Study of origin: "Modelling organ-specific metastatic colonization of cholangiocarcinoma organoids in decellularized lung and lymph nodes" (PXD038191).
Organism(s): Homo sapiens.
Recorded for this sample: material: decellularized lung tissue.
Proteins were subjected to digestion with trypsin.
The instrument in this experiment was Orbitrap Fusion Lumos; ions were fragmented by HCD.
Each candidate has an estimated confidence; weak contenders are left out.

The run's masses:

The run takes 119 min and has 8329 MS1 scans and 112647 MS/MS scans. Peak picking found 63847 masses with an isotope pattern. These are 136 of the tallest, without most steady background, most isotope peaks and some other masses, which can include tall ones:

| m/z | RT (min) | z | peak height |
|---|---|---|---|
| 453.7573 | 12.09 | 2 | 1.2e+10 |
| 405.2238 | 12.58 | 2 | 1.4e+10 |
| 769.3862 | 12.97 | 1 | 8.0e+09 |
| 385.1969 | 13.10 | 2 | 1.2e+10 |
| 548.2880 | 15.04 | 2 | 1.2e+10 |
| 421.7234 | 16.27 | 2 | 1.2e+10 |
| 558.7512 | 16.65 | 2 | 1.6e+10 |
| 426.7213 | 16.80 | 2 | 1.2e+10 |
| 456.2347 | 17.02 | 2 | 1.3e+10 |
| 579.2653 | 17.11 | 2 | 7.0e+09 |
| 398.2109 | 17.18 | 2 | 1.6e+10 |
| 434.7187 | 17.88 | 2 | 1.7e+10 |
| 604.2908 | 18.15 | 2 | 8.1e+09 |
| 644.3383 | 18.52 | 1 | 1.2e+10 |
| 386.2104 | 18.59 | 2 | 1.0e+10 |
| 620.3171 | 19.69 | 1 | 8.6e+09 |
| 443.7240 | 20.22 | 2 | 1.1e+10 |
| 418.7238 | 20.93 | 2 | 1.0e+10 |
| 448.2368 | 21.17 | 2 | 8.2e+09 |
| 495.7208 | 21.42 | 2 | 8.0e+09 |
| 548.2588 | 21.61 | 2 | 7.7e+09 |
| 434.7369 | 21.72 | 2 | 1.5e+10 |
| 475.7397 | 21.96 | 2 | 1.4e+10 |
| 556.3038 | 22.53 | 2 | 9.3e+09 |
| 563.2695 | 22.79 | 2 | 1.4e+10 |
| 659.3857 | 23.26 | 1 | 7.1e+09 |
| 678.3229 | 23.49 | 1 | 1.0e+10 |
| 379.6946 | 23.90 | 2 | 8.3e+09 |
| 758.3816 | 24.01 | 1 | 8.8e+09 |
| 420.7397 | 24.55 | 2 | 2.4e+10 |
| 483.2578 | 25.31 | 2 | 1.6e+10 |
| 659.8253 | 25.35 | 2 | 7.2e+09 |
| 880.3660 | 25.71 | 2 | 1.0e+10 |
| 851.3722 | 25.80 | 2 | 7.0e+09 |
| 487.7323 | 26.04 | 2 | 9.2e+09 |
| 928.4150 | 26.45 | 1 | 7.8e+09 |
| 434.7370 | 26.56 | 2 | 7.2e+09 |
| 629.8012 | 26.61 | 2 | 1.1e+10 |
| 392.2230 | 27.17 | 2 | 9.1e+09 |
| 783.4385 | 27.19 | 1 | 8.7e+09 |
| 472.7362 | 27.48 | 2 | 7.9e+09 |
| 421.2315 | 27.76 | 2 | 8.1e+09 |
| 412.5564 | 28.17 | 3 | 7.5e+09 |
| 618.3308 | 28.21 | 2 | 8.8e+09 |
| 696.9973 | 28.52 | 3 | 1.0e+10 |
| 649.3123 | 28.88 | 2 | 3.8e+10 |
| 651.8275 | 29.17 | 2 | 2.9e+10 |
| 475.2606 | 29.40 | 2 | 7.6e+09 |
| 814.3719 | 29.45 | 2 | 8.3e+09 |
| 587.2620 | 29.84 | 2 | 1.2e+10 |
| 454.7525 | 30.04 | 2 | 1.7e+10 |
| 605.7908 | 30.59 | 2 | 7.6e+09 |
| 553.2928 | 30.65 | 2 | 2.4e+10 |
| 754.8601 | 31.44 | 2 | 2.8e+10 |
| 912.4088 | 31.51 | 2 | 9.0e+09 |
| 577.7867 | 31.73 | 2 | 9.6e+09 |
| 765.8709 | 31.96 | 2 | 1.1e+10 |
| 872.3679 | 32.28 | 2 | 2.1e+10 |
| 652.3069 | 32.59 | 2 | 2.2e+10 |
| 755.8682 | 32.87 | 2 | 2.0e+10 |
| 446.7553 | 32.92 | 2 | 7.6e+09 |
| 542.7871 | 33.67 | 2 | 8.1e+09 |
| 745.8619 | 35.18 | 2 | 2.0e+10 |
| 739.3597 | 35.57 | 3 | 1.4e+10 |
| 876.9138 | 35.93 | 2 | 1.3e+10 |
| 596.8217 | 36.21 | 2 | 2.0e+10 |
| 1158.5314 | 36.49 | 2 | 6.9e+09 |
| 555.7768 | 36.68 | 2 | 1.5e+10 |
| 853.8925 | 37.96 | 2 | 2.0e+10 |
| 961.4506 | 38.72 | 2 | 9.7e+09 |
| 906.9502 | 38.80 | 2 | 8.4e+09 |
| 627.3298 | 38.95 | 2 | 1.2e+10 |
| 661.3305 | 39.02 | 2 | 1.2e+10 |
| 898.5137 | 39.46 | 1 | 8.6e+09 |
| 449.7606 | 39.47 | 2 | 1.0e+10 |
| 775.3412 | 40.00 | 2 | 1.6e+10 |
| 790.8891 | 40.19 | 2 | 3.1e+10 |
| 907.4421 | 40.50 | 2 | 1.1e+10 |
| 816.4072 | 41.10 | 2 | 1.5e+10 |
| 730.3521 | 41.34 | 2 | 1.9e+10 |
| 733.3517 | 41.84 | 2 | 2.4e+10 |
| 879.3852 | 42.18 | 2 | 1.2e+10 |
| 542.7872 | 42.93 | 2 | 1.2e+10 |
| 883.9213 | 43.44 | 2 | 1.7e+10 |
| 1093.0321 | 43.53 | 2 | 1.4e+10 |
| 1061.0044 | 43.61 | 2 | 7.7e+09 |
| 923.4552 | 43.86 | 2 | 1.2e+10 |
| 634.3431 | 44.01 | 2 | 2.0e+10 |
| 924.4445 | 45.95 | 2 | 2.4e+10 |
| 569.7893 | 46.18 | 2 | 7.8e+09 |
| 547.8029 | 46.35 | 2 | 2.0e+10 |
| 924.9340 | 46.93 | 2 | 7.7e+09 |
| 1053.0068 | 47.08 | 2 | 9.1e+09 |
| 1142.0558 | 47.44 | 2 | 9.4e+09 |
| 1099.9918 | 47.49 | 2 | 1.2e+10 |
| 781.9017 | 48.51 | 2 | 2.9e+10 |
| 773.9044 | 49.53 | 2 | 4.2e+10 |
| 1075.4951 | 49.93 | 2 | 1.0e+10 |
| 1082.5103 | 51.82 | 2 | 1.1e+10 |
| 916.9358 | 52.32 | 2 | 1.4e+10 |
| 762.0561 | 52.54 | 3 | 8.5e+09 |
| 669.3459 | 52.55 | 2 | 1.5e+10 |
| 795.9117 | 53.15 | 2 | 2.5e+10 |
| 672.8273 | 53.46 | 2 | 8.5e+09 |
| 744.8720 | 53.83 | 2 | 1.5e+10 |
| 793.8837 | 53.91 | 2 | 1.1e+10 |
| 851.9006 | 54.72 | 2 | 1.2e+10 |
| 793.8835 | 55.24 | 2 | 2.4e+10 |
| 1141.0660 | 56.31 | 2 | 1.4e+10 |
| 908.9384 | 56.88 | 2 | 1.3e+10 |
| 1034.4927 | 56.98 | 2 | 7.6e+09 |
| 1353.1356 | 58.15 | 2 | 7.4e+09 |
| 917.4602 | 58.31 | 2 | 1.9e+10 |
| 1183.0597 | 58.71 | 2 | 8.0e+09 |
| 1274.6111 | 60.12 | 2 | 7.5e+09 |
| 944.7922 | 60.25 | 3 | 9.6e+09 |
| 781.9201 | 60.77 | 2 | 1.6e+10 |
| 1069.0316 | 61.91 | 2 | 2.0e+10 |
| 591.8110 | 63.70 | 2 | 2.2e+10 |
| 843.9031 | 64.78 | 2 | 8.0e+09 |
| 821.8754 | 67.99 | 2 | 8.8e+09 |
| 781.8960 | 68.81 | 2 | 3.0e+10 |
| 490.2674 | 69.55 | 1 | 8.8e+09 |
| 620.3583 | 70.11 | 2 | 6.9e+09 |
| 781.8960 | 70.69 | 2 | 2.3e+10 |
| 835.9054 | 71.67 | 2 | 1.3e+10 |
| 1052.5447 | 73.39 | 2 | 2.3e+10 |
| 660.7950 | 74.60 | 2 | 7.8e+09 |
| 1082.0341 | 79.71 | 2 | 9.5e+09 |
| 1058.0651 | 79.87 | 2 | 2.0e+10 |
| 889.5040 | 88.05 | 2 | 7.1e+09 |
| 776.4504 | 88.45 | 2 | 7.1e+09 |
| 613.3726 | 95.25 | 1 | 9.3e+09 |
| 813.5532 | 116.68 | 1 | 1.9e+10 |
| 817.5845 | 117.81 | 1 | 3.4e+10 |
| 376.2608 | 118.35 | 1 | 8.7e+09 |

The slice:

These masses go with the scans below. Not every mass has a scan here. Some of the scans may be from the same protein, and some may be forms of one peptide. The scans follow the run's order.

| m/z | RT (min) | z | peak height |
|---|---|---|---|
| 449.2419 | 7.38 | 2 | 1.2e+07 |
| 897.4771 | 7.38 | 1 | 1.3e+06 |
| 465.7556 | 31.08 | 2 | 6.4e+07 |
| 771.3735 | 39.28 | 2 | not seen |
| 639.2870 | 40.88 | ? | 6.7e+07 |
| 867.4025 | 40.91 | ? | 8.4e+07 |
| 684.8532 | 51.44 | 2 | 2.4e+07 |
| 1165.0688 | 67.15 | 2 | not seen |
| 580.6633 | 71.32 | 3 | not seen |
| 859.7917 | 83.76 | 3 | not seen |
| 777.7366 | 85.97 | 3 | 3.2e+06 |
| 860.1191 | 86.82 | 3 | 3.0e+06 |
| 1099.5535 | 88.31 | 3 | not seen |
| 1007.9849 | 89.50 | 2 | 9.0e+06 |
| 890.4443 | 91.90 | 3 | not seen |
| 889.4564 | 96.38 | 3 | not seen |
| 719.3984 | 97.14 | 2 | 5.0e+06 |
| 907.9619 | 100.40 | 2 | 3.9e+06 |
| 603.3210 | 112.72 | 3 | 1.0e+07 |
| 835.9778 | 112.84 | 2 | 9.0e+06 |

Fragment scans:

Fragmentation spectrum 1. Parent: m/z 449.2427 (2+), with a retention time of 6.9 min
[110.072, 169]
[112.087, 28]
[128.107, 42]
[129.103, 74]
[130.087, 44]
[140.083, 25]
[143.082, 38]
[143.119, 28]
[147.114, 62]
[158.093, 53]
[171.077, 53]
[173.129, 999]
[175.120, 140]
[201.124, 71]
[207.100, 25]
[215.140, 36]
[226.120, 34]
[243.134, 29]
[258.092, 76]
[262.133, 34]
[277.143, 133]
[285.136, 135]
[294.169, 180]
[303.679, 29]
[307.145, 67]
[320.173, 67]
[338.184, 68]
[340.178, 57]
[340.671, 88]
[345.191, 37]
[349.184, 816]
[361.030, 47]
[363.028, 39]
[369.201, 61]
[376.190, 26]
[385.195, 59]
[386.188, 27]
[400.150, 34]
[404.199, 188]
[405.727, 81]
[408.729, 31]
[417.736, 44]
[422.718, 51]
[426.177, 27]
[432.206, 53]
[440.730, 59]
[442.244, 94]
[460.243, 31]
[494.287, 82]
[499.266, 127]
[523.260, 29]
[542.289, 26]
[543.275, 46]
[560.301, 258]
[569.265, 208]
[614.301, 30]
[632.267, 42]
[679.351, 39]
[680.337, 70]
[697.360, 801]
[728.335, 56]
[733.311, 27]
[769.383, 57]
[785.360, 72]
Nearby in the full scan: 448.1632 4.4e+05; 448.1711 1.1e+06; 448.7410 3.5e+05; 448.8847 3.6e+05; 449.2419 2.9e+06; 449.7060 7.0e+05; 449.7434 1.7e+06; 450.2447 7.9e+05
Peak identities:
  110.072 imm. H
  112.087 imm. R-NH3
  129.103 y1-H2O
  130.087 y1-NH3
  147.114 y1
  173.129 a2
  201.124 b2
  258.092 PC[Carbamidomethyl] internal
  294.169 HR internal
  307.145 y2
  320.173 b3-H2O
  338.184 b3
  340.671 y5-NH3++
  349.184 y5++
  376.190 b6++
  386.188 y3-H2O
  404.199 y3
  405.727 y6++
  440.730 parent-NH3++
  494.287 b4
  542.289 y4-H2O
  543.275 y4-NH3
  560.301 y4
  680.337 y5-NH3
  697.360 y5
Proposed sequence: SIHRPC[Carbamidomethyl]K
Confidence: high, 99%

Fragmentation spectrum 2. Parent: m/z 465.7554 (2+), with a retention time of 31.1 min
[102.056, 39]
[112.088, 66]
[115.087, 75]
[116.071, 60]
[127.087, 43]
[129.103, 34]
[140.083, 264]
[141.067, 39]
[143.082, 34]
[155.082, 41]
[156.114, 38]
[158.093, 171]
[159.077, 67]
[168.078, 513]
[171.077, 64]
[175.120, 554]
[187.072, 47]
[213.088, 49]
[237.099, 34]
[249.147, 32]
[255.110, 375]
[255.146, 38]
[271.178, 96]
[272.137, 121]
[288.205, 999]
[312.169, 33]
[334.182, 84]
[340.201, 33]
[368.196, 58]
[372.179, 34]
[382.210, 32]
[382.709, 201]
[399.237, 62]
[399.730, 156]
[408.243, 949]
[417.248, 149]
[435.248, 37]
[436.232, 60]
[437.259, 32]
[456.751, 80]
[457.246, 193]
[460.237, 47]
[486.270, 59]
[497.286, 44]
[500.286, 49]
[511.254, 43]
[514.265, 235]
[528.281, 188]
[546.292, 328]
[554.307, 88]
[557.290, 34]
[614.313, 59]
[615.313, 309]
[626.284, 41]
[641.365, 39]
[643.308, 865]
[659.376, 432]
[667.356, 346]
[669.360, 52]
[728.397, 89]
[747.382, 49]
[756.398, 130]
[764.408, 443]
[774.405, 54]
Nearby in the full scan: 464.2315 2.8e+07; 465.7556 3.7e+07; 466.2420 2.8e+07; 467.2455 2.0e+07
Peak identities:
  102.056 imm. E
  112.088 imm. R-NH3
  158.093 y1-NH3
  175.120 y1
  255.110 b2-NH3
  271.178 y2-NH3
  272.137 b2
  288.205 y2
  368.196 b3-NH3
  372.179 IEE internal
  399.237 y3-H2O
  399.730 y6-NH3++
  408.243 y6++
  417.248 y3
  456.751 parent-H2O++
  457.246 parent-NH3++
  486.270 a4
  514.265 b4
  528.281 y4-H2O
  546.292 y4
  615.313 a5
  626.284 b5-NH3
  641.365 y5-H2O
  643.308 b5
  659.376 y5
  728.397 a6
  756.398 b6
Proposed sequence: DRIEEIR
Confidence: fairly high, 90%

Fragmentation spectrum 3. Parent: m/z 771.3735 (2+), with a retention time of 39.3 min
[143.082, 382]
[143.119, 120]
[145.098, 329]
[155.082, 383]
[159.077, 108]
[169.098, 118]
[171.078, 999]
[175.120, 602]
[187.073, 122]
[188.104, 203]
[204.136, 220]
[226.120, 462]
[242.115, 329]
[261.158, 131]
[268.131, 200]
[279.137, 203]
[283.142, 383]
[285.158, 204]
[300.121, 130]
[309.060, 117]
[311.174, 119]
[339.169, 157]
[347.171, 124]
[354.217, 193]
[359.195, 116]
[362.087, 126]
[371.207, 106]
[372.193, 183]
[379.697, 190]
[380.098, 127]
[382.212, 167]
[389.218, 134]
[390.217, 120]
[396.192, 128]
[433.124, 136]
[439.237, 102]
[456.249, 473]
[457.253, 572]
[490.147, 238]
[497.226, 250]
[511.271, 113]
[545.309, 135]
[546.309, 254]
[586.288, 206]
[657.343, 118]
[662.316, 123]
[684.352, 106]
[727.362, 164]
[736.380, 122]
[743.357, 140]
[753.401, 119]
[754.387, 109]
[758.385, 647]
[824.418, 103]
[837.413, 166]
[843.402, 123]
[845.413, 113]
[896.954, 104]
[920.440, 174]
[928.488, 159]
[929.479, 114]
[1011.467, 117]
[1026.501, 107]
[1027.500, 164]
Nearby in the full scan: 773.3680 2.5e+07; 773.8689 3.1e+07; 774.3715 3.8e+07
Peak identities: nothing assigned
Proposed sequence: unidentified

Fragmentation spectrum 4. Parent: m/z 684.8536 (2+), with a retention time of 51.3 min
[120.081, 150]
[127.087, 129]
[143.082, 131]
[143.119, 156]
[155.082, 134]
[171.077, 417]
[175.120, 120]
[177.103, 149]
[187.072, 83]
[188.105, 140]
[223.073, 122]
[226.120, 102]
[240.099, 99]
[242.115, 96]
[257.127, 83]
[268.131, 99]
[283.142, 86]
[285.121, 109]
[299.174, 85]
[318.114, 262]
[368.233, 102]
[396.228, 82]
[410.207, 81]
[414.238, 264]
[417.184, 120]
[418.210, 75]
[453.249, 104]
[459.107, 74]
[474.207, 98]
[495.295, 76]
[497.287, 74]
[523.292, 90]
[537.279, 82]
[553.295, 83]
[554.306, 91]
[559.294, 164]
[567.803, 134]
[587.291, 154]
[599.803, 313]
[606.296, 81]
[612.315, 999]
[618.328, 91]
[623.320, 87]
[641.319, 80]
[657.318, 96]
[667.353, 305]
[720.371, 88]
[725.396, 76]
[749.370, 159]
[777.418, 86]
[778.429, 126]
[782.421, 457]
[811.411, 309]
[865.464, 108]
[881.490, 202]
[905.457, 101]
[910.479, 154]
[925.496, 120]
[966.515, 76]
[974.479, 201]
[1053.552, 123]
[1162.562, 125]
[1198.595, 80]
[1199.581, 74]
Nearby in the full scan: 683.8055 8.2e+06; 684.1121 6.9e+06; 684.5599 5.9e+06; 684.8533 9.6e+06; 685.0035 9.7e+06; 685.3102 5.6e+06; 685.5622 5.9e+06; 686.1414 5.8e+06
Peak identities:
  143.119 a2
  175.120 y1
  268.131 P[Oxidation]GP internal
  318.114 P[Oxidation]GM[Oxidation] internal
  417.184 P[Oxidation]GM[Oxidation]V internal
  474.207 P[Oxidation]GM[Oxidation]VG internal
  523.292 b6-CH4SO
  559.294 a6
  567.803 y12-CH4SO++
  587.291 b6
  599.803 y12++
  612.315 y6
  725.396 y7
  782.421 y8
  881.490 y9
  1198.595 y12
Proposed sequence: GIP[Oxidation]GM[Oxidation]VGLP[Oxidation]GPP[Oxidation]GR
Confidence: very low, 35%
Close rivals: none of these [medium, 65%]

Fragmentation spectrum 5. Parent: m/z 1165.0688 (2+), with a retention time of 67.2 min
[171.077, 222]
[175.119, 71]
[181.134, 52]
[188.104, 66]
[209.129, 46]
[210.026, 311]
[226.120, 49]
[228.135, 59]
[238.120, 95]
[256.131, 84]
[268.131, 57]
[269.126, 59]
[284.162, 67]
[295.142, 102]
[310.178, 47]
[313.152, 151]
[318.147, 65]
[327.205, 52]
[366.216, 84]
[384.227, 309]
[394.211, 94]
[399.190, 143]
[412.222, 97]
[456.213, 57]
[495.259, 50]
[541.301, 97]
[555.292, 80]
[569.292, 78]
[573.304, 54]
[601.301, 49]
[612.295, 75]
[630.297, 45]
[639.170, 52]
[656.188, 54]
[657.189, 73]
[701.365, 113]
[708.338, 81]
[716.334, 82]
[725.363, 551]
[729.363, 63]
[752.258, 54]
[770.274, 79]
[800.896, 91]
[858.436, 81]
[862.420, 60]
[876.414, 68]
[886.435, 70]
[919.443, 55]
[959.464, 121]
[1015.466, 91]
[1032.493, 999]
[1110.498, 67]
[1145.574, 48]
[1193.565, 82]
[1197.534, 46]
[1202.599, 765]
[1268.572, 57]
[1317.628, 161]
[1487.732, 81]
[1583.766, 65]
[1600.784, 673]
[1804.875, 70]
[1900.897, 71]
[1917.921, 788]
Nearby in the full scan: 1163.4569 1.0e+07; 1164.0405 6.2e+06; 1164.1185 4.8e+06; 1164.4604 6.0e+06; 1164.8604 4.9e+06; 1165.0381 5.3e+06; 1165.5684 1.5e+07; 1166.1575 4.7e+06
Peak identities:
  171.077 P[Oxidation]G internal
  175.119 y1
  228.135 a3
  238.120 b3-H2O
  256.131 b3
  268.131 P[Oxidation]GP internal
  284.162 P[Oxidation]GL internal
  295.142 b4-H2O
  313.152 b4
  318.147 P[Oxidation]GF internal
  384.227 a5
  394.211 b5-H2O
  399.190 P[Oxidation]GLD internal
  412.222 b5
  456.213 P[Oxidation]GLDG internal
  555.292 y5
  601.301 P[Oxidation]GFP[Oxidation]GL internal
  701.365 a8
  708.338 y7-NH3
  725.363 y7
  729.363 b8
  800.896 y16++
  862.420 y8
  919.443 y9
  959.464 y19++
  1015.466 y10-NH3
  1032.493 y10
  1145.574 y11
  1202.599 y12
  1317.628 y13
  1487.732 y15
  1583.766 y16-NH3
  1600.784 y16
  1804.875 y18
  1900.897 y19-NH3
  1917.921 y19
Proposed sequence: GPTGVP[Oxidation]GFP[Oxidation]GLDGIP[Oxidation]GHP[Oxidation]GP[Oxidation]P[Oxidation]GPR
Confidence: very low, 35%
Close rivals: GPTGVP[Oxidation]GFP[Oxidation]GLDGIP[Oxidation]GHP[Oxidation]GPP[Oxidation]GP[Oxidation]R [very low, 35%]; none of these [very low, 30%]
These differ only in where the modification sits.

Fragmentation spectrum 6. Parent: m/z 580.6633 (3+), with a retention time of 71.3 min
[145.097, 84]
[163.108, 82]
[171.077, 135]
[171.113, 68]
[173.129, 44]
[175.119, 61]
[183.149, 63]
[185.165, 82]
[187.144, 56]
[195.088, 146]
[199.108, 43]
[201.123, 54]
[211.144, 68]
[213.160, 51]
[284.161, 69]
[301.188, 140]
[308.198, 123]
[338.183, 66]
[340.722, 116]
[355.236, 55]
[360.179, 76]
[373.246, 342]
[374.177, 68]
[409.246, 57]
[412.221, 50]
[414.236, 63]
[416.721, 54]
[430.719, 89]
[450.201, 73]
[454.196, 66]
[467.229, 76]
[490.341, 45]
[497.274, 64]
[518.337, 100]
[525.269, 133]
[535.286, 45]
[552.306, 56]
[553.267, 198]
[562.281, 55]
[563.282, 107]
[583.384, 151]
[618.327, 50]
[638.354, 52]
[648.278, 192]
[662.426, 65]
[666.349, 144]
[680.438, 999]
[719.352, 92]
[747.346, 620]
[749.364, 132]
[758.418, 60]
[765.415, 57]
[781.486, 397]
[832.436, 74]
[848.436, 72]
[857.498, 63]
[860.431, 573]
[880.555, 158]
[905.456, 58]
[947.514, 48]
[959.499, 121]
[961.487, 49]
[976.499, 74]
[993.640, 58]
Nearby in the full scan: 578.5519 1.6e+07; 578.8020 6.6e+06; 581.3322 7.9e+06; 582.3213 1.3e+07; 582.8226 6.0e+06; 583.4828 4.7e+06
Peak identities:
  171.077 P[Oxidation]G internal
  171.113 TP-CO internal
  173.129 VT-CO internal
  183.149 PL-CO internal
  185.165 VL-CO internal
  195.088 b2
  199.108 TP internal
  201.123 VT internal
  211.144 PL internal
  213.160 VL internal
  308.198 PPL internal
  340.722 y6++
  355.236 y3-H2O
  373.246 y3
  374.177 b8++
  409.246 TPPL internal
  430.719 b9++
  454.196 P[Oxidation]GP[Oxidation]P[Oxidation]G internal
  553.267 P[Oxidation]GP[Oxidation]P[Oxidation]GV internal
  583.384 y5
  648.278 b7
  680.438 y6
  719.352 a8
  747.346 b8
  781.486 y7
  832.436 a9
  860.431 b9
  880.555 y8
  959.499 b10
  993.640 y9
Proposed sequence: GHP[Oxidation]GP[Oxidation]P[Oxidation]GVLVTPPLP[Oxidation]LK
Confidence: medium, 70%
Close rivals: none of these [very low, 30%]

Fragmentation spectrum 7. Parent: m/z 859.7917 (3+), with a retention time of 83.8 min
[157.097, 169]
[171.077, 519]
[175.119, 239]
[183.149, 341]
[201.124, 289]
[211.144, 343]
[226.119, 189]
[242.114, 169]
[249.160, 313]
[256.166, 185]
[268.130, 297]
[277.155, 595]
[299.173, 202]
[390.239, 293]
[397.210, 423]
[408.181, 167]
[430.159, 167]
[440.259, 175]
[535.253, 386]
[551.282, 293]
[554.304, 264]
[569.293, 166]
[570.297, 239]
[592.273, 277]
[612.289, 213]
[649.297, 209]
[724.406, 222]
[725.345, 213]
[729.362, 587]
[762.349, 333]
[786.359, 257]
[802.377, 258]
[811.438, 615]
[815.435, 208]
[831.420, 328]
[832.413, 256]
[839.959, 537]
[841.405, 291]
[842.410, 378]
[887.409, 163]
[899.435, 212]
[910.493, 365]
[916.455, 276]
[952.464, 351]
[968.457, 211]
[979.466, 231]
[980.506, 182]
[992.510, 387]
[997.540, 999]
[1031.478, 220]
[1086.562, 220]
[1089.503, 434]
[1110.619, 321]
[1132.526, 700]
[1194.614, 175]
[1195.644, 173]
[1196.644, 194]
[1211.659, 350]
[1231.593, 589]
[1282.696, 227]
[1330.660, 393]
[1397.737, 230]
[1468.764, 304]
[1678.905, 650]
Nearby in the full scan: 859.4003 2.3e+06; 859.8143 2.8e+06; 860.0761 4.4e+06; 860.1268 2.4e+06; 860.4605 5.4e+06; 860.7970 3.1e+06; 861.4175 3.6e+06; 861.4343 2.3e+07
Peak identities:
  157.097 b2
  256.166 b3
  397.210 PIAN[Deamidated] internal
  440.259 y4
  554.304 y5
  569.293 PIAN[Deamidated]AT internal
  724.406 y7
  786.359 b8
  811.438 y8
  839.959 y17++
  899.435 b9
  910.493 y9
  979.466 b10-NH3
  980.506 y10-NH3
  997.540 y10
  1110.619 y11
  1211.659 y12
  1282.696 y13
  1397.737 y14
  1468.764 y15
  1678.905 y17
Proposed sequence: GVVTDEQGIPIAN[Deamidated]ATISVSGINHGVK
Confidence: high, 98%

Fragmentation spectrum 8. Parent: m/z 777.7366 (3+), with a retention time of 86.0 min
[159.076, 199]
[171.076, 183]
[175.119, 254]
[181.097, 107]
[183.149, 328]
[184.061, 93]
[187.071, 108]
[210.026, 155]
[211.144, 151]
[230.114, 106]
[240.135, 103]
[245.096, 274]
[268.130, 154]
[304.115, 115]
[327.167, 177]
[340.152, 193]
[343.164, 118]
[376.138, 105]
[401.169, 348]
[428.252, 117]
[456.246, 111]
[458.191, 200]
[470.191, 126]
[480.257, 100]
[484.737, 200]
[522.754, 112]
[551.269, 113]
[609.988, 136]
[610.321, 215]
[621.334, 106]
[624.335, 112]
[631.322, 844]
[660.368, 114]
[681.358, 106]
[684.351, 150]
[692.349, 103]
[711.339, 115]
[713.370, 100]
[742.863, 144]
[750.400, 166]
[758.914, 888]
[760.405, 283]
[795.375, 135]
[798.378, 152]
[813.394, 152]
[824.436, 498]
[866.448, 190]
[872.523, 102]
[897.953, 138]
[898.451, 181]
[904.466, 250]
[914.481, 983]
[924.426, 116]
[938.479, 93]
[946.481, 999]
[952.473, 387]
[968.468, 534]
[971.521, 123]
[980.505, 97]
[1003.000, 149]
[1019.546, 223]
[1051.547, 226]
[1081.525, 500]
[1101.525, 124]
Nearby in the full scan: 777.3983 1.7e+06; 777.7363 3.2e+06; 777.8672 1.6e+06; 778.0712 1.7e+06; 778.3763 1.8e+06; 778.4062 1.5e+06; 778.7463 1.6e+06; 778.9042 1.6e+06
Peak identities:
  159.076 b2
  175.119 y1
  230.114 b3
  240.135 AAP internal
  327.167 b4
  376.138 PM[Oxidation]M internal
  610.321 y10++
  621.334 y5
  684.351 b7
  750.400 y13-NH3++
  758.914 y13++
  760.405 y6-NH3
  824.436 y14++
  872.523 y7-H2O
  897.953 y15++
  898.451 y15++ isotope
  904.466 b17++
  914.481 y16-CH4SO++
  946.481 y16++
  1003.000 y17++
  1019.546 y18-CH4SO++
  1051.547 y18++
Proposed sequence: SAAPLPM[Oxidation]MPLSEEAIRPYVSR
Confidence: fairly high, 85%
Close rivals: none of these [very low, 15%]

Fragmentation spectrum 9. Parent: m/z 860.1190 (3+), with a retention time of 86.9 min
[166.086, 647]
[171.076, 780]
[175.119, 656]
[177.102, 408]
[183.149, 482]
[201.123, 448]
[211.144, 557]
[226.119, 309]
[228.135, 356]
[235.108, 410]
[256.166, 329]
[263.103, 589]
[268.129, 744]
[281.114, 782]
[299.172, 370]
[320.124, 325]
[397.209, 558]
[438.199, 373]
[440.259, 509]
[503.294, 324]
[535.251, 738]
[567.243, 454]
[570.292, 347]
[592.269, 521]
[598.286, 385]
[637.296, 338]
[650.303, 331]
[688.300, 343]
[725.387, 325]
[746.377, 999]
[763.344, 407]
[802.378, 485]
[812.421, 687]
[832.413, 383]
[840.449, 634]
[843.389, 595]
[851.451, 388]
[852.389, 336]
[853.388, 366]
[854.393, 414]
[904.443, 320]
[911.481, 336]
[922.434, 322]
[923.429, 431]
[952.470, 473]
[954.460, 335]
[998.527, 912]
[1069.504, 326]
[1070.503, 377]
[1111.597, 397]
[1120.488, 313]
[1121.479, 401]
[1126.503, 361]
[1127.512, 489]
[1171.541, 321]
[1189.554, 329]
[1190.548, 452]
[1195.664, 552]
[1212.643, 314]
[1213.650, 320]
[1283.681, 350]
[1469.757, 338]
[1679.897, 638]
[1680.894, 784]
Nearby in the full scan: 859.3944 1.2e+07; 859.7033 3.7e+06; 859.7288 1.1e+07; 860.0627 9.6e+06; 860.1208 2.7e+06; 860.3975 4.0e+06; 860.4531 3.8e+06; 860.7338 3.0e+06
Compared with scan 7, this peptide measures about 0.98 Da heavier. The peaks in common include that scan's b3 and y4. Moved by the same mass: that scan's y7 to 725.387, y8 to 812.421, y9 to 911.481, y10 to 998.527, y11 to 1111.597.
Peak identities:
  256.166 b3
  440.259 y4
  725.387 y7
  812.421 y8
  840.449 y17++
  911.481 y9
  998.527 y10
  1111.597 y11
  1212.643 y12
  1213.650 y12 isotope
  1283.681 y13
  1469.757 y15
  1679.897 y17
  1680.894 y17 isotope
Proposed sequence: GVVTDEQGIPIAN[Deamidated]ATISVSGIN[Deamidated]HGVK
Confidence: fairly high, 85%
Close rivals: none of these [very low, 15%]

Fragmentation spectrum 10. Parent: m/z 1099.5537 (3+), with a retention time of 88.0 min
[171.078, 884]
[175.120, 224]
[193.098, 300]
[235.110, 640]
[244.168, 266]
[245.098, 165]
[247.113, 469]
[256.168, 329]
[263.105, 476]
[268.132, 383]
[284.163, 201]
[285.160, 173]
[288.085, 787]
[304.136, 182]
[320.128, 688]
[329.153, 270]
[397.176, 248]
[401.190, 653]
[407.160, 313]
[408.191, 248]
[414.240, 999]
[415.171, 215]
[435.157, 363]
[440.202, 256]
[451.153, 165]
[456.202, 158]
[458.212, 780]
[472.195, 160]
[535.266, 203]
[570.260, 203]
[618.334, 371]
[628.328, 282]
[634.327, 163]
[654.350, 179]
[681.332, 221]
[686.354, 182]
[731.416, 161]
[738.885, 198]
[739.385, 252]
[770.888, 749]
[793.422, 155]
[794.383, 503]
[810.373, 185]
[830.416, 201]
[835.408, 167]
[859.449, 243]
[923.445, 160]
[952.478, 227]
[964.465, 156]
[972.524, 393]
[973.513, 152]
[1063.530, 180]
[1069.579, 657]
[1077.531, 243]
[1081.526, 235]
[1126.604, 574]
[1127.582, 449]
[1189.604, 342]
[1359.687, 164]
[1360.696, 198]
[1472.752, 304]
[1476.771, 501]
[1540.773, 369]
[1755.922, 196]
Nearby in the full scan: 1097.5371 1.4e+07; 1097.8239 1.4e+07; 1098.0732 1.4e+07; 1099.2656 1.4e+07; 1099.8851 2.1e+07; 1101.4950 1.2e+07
Peak identities:
  175.120 y1
  770.888 y12++
  830.416 b14++
  1081.526 y8
  1359.687 b12
  1360.696 b12 isotope
  1476.771 y24++
  1540.773 y12
Proposed sequence: TKDPDVRLGLNQHYPSFKPPPFQYHHR + a sodium ion in place of a proton (+21.982 Da) (site open)
Confidence: very low, 25%
Close rivals: none of these [medium, 75%]

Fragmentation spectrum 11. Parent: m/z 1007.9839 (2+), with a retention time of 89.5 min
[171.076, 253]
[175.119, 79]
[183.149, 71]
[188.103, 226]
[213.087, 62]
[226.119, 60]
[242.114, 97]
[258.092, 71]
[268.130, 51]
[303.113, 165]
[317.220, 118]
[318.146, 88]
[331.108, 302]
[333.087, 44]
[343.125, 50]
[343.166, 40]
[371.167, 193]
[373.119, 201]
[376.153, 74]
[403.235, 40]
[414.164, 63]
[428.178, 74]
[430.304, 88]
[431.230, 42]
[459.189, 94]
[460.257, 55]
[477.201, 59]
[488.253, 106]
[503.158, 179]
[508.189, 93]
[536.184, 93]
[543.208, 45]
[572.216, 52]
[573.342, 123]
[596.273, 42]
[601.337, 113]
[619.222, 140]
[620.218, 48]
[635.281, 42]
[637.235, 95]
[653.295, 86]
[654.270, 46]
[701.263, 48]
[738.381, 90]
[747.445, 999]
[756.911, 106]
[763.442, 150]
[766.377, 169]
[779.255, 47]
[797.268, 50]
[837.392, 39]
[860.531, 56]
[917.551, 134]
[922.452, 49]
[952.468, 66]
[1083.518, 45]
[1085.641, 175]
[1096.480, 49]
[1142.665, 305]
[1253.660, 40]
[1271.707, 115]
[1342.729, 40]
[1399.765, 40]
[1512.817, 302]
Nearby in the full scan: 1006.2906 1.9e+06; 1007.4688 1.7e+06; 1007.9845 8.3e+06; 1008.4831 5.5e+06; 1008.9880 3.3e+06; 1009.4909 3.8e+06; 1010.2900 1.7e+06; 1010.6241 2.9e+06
Peak identities:
  226.119 GPA internal
  242.114 P[Oxidation]GA internal
  317.220 y3
  318.146 P[Oxidation]GF internal
  331.108 P[Oxidation]GC[Carbamidomethyl] internal
  343.125 b4
  428.178 P[Oxidation]GAEG internal
  430.304 y4
  431.230 IP[Oxidation]GF internal
  488.253 P[Oxidation]GFLG internal
  503.158 b5
  572.216 P[Oxidation]GC[Carbamidomethyl]P[Oxidation]GA internal
  601.337 P[Oxidation]GFLGL internal
  747.445 y7
  756.911 y16++
  860.531 y8
  917.551 y9
  1085.641 y11
  1142.665 y12
  1271.707 y13
  1399.765 y15
  1512.817 y16
Proposed sequence: GDP[Oxidation]GC[Carbamidomethyl]P[Oxidation]GAEGPAGIP[Oxidation]GFLGLK
Confidence: medium, 70%
Close rivals: none of these [very low, 30%]

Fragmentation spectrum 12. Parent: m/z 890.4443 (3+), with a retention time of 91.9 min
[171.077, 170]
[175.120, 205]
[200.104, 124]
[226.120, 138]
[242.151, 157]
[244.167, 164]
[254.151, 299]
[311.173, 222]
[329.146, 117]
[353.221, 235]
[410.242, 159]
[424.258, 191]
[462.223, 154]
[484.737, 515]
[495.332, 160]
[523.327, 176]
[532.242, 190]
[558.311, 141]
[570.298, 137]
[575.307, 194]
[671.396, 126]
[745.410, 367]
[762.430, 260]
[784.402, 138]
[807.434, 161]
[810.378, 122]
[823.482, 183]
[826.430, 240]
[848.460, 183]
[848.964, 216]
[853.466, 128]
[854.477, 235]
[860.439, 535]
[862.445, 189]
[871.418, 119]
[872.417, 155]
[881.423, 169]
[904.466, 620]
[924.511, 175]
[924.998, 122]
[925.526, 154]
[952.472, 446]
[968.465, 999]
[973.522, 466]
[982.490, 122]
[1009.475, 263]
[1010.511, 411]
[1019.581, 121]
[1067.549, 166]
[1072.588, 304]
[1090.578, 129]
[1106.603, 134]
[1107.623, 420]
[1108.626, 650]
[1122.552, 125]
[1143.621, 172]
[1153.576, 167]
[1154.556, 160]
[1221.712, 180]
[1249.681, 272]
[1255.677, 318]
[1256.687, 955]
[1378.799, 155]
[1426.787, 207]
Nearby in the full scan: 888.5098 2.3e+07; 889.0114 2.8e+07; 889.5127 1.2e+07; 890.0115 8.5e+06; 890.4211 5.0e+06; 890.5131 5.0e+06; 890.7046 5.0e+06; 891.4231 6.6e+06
Peak identities:
  462.223 y4
  575.307 y5
  745.410 y7
  810.378 b8
  860.439 y8
  881.423 b9
  973.522 y9
  1009.475 b10
  1072.588 y10
  1122.552 b11
  1143.621 y11
Proposed sequence: VSQAESHAAQLNDSSAVLDGILDEAK at M+1
Confidence: fairly high, 90%

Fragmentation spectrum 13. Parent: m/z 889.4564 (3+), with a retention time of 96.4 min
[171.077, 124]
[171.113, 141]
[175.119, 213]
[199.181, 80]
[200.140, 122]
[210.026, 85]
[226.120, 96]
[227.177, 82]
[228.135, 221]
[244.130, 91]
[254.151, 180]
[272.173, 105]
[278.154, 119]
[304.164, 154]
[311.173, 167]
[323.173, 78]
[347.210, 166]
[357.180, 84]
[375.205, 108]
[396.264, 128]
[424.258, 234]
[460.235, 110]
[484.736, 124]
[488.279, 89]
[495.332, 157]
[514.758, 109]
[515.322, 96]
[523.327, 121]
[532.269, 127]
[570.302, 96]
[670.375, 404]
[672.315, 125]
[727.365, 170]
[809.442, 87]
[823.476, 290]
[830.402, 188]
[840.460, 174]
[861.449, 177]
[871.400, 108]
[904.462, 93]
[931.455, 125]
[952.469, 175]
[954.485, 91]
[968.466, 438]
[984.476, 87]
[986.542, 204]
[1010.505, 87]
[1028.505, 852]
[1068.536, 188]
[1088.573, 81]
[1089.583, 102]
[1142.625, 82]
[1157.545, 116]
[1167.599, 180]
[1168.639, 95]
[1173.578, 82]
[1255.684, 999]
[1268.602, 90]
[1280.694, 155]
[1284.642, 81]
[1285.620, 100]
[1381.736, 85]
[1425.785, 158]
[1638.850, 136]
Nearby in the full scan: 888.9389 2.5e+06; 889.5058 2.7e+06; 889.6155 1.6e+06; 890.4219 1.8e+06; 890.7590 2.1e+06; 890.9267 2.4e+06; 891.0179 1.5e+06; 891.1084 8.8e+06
Peak identities:
  171.113 b2
  175.119 y1
  200.140 a3
  228.135 b3
  272.173 y2
  347.210 a4
  375.205 b4
  460.235 y4
  514.758 y9++
  670.375 y6
  830.402 y7
  931.455 y8
  1010.505 y9-H2O
  1028.505 y9
  1157.545 y10
  1285.620 y11
  1381.736 b13
  1638.850 b15
Proposed sequence: LGGFLLVLHSQTDQEPTC[Carbamidomethyl]PLGMPR
Confidence: high, 99%

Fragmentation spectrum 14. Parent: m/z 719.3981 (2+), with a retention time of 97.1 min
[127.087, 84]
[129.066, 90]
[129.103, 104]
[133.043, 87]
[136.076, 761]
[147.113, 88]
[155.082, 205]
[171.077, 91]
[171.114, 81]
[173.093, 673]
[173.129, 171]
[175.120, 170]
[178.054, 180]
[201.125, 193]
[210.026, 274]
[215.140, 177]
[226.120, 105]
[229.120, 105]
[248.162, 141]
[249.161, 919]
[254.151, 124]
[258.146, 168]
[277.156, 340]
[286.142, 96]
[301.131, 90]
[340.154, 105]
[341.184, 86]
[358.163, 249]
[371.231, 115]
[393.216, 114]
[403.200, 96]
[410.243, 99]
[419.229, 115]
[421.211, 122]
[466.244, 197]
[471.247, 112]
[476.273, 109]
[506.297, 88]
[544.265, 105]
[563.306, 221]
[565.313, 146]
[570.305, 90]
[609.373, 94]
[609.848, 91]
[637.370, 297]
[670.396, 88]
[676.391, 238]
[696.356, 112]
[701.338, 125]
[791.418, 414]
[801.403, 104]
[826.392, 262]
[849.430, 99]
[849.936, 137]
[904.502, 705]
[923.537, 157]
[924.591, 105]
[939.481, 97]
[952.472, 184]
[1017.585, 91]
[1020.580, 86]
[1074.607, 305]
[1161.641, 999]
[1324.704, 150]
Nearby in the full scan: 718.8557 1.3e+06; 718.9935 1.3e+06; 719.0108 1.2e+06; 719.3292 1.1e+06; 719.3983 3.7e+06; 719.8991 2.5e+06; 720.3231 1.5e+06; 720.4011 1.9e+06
Peak identities:
  129.103 y1-H2O
  136.076 imm. Y
  147.113 y1
  171.114 GI internal
  173.129 LS-CO internal
  201.125 LS internal
  215.140 IT internal
  229.120 LN[Deamidated] internal
  248.162 y2
  249.161 a2
  258.146 SGI internal
  277.156 b2
  371.231 SGIL internal
  393.216 a4
  403.200 b4-H2O
  421.211 b4
  476.273 y4
  563.306 y5
  676.391 y6
  791.418 y7
  904.502 y8
  1017.585 y9
  1074.607 y10
  1161.641 y11
  1324.704 y12
Proposed sequence: IYSGILN[Deamidated]LSDITK
Confidence: high, 99%

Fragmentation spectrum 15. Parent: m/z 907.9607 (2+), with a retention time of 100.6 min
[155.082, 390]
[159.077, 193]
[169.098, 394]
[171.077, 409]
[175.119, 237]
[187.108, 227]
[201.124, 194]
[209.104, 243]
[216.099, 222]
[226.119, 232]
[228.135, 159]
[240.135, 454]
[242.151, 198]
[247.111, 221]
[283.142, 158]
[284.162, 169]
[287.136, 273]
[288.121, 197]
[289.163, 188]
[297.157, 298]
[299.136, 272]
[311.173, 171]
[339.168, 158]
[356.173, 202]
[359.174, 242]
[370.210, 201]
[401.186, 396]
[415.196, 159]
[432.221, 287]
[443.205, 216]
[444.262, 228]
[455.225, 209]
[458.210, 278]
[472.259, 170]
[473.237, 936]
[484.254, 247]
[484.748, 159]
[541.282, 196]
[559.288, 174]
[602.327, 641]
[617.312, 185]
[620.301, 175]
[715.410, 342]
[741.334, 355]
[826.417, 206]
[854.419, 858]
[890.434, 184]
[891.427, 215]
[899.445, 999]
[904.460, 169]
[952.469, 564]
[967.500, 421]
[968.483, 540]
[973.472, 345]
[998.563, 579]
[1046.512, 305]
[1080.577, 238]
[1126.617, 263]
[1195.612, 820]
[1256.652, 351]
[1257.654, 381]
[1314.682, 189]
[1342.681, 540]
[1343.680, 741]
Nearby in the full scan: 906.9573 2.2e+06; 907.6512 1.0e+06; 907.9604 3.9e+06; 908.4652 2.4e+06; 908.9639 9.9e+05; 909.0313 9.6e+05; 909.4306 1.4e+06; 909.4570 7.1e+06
Peak identities:
  159.077 y2-H2O
  209.104 b2
  216.099 y3-H2O
  240.135 PAA internal
  287.136 y4-H2O
  297.157 PAAG internal
  299.136 PSN internal
  356.173 b3
  443.205 b4
  455.225 y6-H2O
  473.237 y6
  484.254 b9++
  620.301 y7
  741.334 b7
  826.417 a8
  854.419 b8
  899.445 parent-NH3++
  967.500 b9
  1080.577 b10
  1195.612 b11
  1257.654 y13-H2O
  1314.682 a12
  1342.681 b12
  1343.680 b12 isotope
Proposed sequence: AHFSPSNIILDFPAAGSA
Confidence: high, 99%

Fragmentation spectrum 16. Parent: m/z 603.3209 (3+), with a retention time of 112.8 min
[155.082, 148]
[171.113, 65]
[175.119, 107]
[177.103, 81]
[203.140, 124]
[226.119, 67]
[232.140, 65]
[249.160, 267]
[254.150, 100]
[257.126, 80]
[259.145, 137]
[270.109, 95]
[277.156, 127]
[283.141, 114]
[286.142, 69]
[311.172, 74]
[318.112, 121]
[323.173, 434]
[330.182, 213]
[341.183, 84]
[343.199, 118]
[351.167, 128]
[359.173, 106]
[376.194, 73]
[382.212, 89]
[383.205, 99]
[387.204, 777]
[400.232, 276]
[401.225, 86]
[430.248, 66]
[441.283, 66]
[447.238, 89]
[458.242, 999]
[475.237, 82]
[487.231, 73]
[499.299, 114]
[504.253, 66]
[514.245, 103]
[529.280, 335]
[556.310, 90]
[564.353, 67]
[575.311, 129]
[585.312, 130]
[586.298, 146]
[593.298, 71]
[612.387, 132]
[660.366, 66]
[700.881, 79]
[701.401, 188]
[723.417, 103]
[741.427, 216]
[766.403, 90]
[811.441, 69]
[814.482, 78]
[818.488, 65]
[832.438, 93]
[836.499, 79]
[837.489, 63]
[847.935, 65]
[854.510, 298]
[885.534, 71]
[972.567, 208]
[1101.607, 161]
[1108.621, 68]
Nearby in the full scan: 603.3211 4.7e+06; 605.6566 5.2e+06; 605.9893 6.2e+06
Peak identities:
  175.119 y1
  249.160 a2
  259.145 b2-H2O
  277.156 b2
  564.353 y4
  700.881 y12++
  766.403 y13++
  847.935 y14++
  885.534 y7
  972.567 y8
  1101.607 y9
Proposed sequence: IYMADLESALHYILR
Confidence: high, 99%

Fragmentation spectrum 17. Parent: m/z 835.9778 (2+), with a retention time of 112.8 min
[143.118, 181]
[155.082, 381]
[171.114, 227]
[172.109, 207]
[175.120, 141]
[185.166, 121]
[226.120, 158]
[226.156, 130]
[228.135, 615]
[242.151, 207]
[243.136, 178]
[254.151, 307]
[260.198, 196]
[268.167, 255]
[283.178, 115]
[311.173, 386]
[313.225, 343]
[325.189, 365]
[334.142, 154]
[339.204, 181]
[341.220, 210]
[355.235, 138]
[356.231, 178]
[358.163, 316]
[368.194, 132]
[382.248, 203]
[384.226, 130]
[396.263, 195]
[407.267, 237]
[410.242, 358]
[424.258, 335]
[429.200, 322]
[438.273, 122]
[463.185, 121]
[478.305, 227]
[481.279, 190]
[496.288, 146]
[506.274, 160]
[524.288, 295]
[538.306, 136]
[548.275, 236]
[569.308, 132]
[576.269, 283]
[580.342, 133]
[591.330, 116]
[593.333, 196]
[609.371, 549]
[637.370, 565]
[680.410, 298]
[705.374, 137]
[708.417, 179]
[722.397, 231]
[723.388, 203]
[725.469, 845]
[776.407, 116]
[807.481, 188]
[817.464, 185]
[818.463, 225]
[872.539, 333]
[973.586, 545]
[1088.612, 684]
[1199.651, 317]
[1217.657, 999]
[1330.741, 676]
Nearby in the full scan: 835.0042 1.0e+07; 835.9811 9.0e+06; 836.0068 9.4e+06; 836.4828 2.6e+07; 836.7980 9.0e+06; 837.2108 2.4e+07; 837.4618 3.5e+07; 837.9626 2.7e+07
Peak identities:
  143.118 a2
  171.114 b2
  175.120 y1
  228.135 b3
  242.151 AGL internal
  268.167 PGL internal
  313.225 a4
  341.220 b4
  355.235 AGLL internal
  358.163 LED internal
  438.273 PGLLG internal
  725.469 y7
  872.539 y8
  973.586 y9
  1088.612 y10
  1199.651 y11-H2O
  1217.657 y11
  1330.741 y12
Proposed sequence: VAGLLEDTFPGLLGLR
Confidence: high, 99%

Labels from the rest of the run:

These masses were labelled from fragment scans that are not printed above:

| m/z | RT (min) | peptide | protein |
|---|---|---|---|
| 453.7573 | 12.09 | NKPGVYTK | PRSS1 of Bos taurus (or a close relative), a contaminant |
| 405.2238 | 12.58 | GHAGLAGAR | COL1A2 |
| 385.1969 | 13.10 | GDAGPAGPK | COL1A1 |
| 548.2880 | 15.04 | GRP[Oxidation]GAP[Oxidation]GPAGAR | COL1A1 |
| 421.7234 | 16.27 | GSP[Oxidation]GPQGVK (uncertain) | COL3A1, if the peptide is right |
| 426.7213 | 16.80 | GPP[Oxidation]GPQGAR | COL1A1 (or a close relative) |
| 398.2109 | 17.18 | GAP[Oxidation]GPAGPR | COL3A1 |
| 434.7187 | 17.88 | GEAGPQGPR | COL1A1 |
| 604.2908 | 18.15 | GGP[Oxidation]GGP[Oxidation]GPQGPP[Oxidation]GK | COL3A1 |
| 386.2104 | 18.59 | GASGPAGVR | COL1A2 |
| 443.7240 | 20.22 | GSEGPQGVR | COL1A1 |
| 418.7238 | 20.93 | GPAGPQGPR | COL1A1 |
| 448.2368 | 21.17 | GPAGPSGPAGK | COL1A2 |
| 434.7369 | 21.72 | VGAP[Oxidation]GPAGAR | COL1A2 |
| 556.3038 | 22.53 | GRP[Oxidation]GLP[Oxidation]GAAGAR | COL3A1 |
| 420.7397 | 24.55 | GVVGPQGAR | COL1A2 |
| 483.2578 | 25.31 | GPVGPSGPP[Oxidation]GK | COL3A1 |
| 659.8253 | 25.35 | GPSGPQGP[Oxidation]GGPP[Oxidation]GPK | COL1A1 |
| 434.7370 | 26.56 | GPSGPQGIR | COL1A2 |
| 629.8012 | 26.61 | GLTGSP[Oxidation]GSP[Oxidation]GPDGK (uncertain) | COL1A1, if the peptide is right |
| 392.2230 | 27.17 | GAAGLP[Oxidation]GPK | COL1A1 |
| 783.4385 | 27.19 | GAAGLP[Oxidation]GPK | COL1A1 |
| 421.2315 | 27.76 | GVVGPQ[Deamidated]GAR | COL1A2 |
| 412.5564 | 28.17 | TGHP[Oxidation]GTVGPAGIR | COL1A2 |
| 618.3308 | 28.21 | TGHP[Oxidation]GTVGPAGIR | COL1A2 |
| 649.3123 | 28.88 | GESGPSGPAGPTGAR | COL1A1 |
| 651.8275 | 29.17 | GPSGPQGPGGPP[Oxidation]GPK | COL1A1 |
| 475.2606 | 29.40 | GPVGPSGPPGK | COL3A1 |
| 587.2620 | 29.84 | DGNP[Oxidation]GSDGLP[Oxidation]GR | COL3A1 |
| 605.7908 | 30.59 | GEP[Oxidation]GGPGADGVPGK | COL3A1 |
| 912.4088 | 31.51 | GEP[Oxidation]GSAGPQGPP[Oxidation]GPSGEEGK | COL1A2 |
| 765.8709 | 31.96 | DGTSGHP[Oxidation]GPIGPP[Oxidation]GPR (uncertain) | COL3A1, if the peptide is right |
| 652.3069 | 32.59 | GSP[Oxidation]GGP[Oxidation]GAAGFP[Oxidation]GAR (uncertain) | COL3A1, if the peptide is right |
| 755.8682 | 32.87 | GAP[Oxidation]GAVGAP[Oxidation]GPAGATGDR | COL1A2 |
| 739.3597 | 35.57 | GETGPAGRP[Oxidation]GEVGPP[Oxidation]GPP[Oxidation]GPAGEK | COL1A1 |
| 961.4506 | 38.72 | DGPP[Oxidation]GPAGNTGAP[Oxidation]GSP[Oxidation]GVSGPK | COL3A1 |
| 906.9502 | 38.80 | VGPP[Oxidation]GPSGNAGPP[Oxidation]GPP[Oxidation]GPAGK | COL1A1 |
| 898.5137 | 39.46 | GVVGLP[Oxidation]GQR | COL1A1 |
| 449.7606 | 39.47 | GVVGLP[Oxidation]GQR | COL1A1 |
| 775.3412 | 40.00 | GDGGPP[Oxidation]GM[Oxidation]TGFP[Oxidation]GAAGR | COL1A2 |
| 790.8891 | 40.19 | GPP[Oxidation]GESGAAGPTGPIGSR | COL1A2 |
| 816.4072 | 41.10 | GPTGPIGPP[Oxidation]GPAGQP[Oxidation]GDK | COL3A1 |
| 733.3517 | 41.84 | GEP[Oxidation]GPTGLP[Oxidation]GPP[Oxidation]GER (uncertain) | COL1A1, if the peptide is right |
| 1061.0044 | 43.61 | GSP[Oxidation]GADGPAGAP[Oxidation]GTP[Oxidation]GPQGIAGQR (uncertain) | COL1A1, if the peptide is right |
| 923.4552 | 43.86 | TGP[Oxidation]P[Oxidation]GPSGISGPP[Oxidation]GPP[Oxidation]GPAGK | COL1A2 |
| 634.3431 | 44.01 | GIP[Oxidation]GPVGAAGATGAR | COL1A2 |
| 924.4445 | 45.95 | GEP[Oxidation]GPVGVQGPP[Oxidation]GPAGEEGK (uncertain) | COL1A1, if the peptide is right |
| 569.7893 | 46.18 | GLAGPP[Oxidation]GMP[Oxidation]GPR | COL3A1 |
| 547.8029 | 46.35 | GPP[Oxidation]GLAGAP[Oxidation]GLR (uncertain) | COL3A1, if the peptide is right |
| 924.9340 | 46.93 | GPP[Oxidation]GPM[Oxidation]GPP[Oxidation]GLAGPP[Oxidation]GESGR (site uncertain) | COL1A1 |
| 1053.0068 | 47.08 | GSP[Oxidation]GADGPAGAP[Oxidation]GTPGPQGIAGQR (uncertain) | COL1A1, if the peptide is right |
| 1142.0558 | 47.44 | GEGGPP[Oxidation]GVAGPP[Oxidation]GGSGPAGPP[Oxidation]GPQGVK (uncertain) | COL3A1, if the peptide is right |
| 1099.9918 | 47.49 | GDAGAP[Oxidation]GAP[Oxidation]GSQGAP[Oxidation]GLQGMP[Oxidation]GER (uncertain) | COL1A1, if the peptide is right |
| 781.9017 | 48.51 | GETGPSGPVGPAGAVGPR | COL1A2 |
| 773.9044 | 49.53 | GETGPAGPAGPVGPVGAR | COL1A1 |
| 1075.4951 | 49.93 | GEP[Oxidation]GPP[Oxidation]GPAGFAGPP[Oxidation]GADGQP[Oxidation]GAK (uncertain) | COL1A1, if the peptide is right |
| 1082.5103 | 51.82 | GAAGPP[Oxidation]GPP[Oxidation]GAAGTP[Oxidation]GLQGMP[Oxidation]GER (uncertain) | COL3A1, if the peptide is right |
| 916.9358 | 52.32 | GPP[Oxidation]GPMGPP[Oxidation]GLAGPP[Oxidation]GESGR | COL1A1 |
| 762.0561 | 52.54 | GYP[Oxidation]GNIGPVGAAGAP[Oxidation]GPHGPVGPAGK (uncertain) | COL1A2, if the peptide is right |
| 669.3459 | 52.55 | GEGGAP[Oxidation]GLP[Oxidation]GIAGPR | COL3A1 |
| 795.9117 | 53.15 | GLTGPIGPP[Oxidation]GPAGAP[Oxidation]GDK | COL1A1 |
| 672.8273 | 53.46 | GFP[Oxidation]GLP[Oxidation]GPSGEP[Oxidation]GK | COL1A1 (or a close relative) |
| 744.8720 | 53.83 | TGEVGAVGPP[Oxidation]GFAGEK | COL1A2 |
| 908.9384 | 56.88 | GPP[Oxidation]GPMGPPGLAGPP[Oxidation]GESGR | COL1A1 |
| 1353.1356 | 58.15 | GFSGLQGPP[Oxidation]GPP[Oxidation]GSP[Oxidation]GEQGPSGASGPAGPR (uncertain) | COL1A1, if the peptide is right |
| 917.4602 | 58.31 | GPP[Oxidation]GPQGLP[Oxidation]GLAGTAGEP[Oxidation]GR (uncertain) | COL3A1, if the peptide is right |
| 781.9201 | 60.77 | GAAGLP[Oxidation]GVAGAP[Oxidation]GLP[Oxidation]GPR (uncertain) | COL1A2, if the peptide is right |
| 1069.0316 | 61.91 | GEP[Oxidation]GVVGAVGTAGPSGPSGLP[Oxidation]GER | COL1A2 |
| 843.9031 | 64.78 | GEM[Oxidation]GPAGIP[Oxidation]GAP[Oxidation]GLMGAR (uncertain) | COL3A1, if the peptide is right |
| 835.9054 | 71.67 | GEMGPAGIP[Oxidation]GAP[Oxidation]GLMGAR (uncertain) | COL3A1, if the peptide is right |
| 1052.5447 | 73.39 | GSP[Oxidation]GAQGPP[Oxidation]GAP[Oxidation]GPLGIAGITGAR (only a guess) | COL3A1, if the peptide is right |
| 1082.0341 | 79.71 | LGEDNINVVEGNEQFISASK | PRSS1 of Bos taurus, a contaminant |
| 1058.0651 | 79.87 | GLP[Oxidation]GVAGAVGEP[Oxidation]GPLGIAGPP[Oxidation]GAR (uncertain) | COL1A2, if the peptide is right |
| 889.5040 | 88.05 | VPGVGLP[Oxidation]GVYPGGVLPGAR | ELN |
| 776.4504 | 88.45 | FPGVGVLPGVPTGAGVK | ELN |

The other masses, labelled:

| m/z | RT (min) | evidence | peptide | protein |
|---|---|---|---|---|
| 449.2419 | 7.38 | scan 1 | SIHRPC[Carbamidomethyl]K | MFAP2 |
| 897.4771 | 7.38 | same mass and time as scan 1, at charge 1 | SIHRPC[Carbamidomethyl]K | MFAP2 |
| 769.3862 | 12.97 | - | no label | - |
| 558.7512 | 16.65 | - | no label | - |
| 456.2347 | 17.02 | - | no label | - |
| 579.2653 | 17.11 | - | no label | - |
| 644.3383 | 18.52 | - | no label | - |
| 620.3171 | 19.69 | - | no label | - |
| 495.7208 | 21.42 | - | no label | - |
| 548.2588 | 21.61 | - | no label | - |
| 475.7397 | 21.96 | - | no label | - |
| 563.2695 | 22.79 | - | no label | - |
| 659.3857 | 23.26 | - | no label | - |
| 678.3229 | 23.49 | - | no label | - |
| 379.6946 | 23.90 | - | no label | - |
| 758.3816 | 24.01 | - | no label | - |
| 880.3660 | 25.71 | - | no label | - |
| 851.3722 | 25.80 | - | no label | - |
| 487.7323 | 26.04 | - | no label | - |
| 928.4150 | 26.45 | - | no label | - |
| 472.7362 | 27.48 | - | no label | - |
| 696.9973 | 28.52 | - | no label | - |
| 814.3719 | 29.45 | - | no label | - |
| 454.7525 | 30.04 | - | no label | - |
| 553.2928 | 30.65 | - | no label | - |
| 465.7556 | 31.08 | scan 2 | DRIEEIR | OGN (or a close relative) |
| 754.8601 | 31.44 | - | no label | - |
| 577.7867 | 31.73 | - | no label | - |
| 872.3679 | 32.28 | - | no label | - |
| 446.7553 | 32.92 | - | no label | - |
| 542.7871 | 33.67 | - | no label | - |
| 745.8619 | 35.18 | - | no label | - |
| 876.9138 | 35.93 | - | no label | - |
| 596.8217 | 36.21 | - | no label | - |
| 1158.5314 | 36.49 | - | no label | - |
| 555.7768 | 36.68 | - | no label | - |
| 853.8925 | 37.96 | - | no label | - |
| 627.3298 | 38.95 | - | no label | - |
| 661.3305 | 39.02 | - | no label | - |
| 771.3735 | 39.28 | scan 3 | no label | - |
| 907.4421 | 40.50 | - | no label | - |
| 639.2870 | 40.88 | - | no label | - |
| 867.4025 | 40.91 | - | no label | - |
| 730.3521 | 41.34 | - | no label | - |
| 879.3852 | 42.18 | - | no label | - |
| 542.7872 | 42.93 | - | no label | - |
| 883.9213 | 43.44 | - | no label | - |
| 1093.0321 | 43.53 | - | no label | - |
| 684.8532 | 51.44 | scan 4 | GIP[Oxidation]GM[Oxidation]VGLP[Oxidation]GPP[Oxidation]GR (only a guess) | COL4A4, if the peptide is right |
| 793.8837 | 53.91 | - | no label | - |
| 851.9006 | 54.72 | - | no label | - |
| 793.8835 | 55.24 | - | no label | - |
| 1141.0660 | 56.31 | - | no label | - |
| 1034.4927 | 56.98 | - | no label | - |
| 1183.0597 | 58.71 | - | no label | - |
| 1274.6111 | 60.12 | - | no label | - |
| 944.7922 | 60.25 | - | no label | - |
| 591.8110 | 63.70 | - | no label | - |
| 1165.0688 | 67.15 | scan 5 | GPTGVP[Oxidation]GFP[Oxidation]GLDGIP[Oxidation]GHP[Oxidation]GP[Oxidation]P[Oxidation]GPR (only a guess) | COL4A4, if the peptide is right |
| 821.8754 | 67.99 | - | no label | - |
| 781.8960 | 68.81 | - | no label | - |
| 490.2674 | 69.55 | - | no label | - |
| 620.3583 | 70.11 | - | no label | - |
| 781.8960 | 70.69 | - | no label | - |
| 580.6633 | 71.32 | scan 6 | GHP[Oxidation]GP[Oxidation]P[Oxidation]GVLVTPPLP[Oxidation]LK (uncertain) | COL4A4, if the peptide is right |
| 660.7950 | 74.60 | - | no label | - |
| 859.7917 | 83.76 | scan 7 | GVVTDEQGIPIAN[Deamidated]ATISVSGINHGVK | AEBP1 |
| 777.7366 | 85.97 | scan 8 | SAAPLPM[Oxidation]MPLSEEAIRPYVSR | COL4A4 |
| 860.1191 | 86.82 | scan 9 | GVVTDEQGIPIAN[Deamidated]ATISVSGIN[Deamidated]HGVK | AEBP1 |
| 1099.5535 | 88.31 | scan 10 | TKDPDVRLGLNQHYPSFKPPPFQYHHR and a sodium ion in place of a proton (+21.982 Da), position not fixed by the fragments (only a guess) | PRDM2, if the peptide is right |
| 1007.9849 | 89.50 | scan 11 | GDP[Oxidation]GC[Carbamidomethyl]P[Oxidation]GAEGPAGIP[Oxidation]GFLGLK (uncertain) | COL4A4, if the peptide is right |
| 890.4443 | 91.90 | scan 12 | VSQAESHAAQLNDSSAVLDGILDEAK at M+1 | LAMA2 |
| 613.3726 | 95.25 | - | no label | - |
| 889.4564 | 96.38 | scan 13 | LGGFLLVLHSQTDQEPTC[Carbamidomethyl]PLGMPR | COL4A4 |
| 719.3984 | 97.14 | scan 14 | IYSGILN[Deamidated]LSDITK | KLKB1 |
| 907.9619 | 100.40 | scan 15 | AHFSPSNIILDFPAAGSA | QSOX1 |
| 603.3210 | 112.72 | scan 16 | IYMADLESALHYILR | QSOX1 |
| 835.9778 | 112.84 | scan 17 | VAGLLEDTFPGLLGLR | IGFALS |
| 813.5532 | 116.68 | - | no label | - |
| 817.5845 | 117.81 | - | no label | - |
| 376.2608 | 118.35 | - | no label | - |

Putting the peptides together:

- Scans 8 and 13: 2 peptides of Collagen alpha-4(IV) chain (COL4A4, P53420). These scans cover residues 1463-1486 and 1545-1565 of its 1690 residues. Scans 4, 5, 6 and 11 may belong here too.
- Scans 15 and 16: 2 peptides of Sulfhydryl oxidase 1 (QSOX1, O00391). These scans cover residues 299-313 and 533-550 of its 747 residues.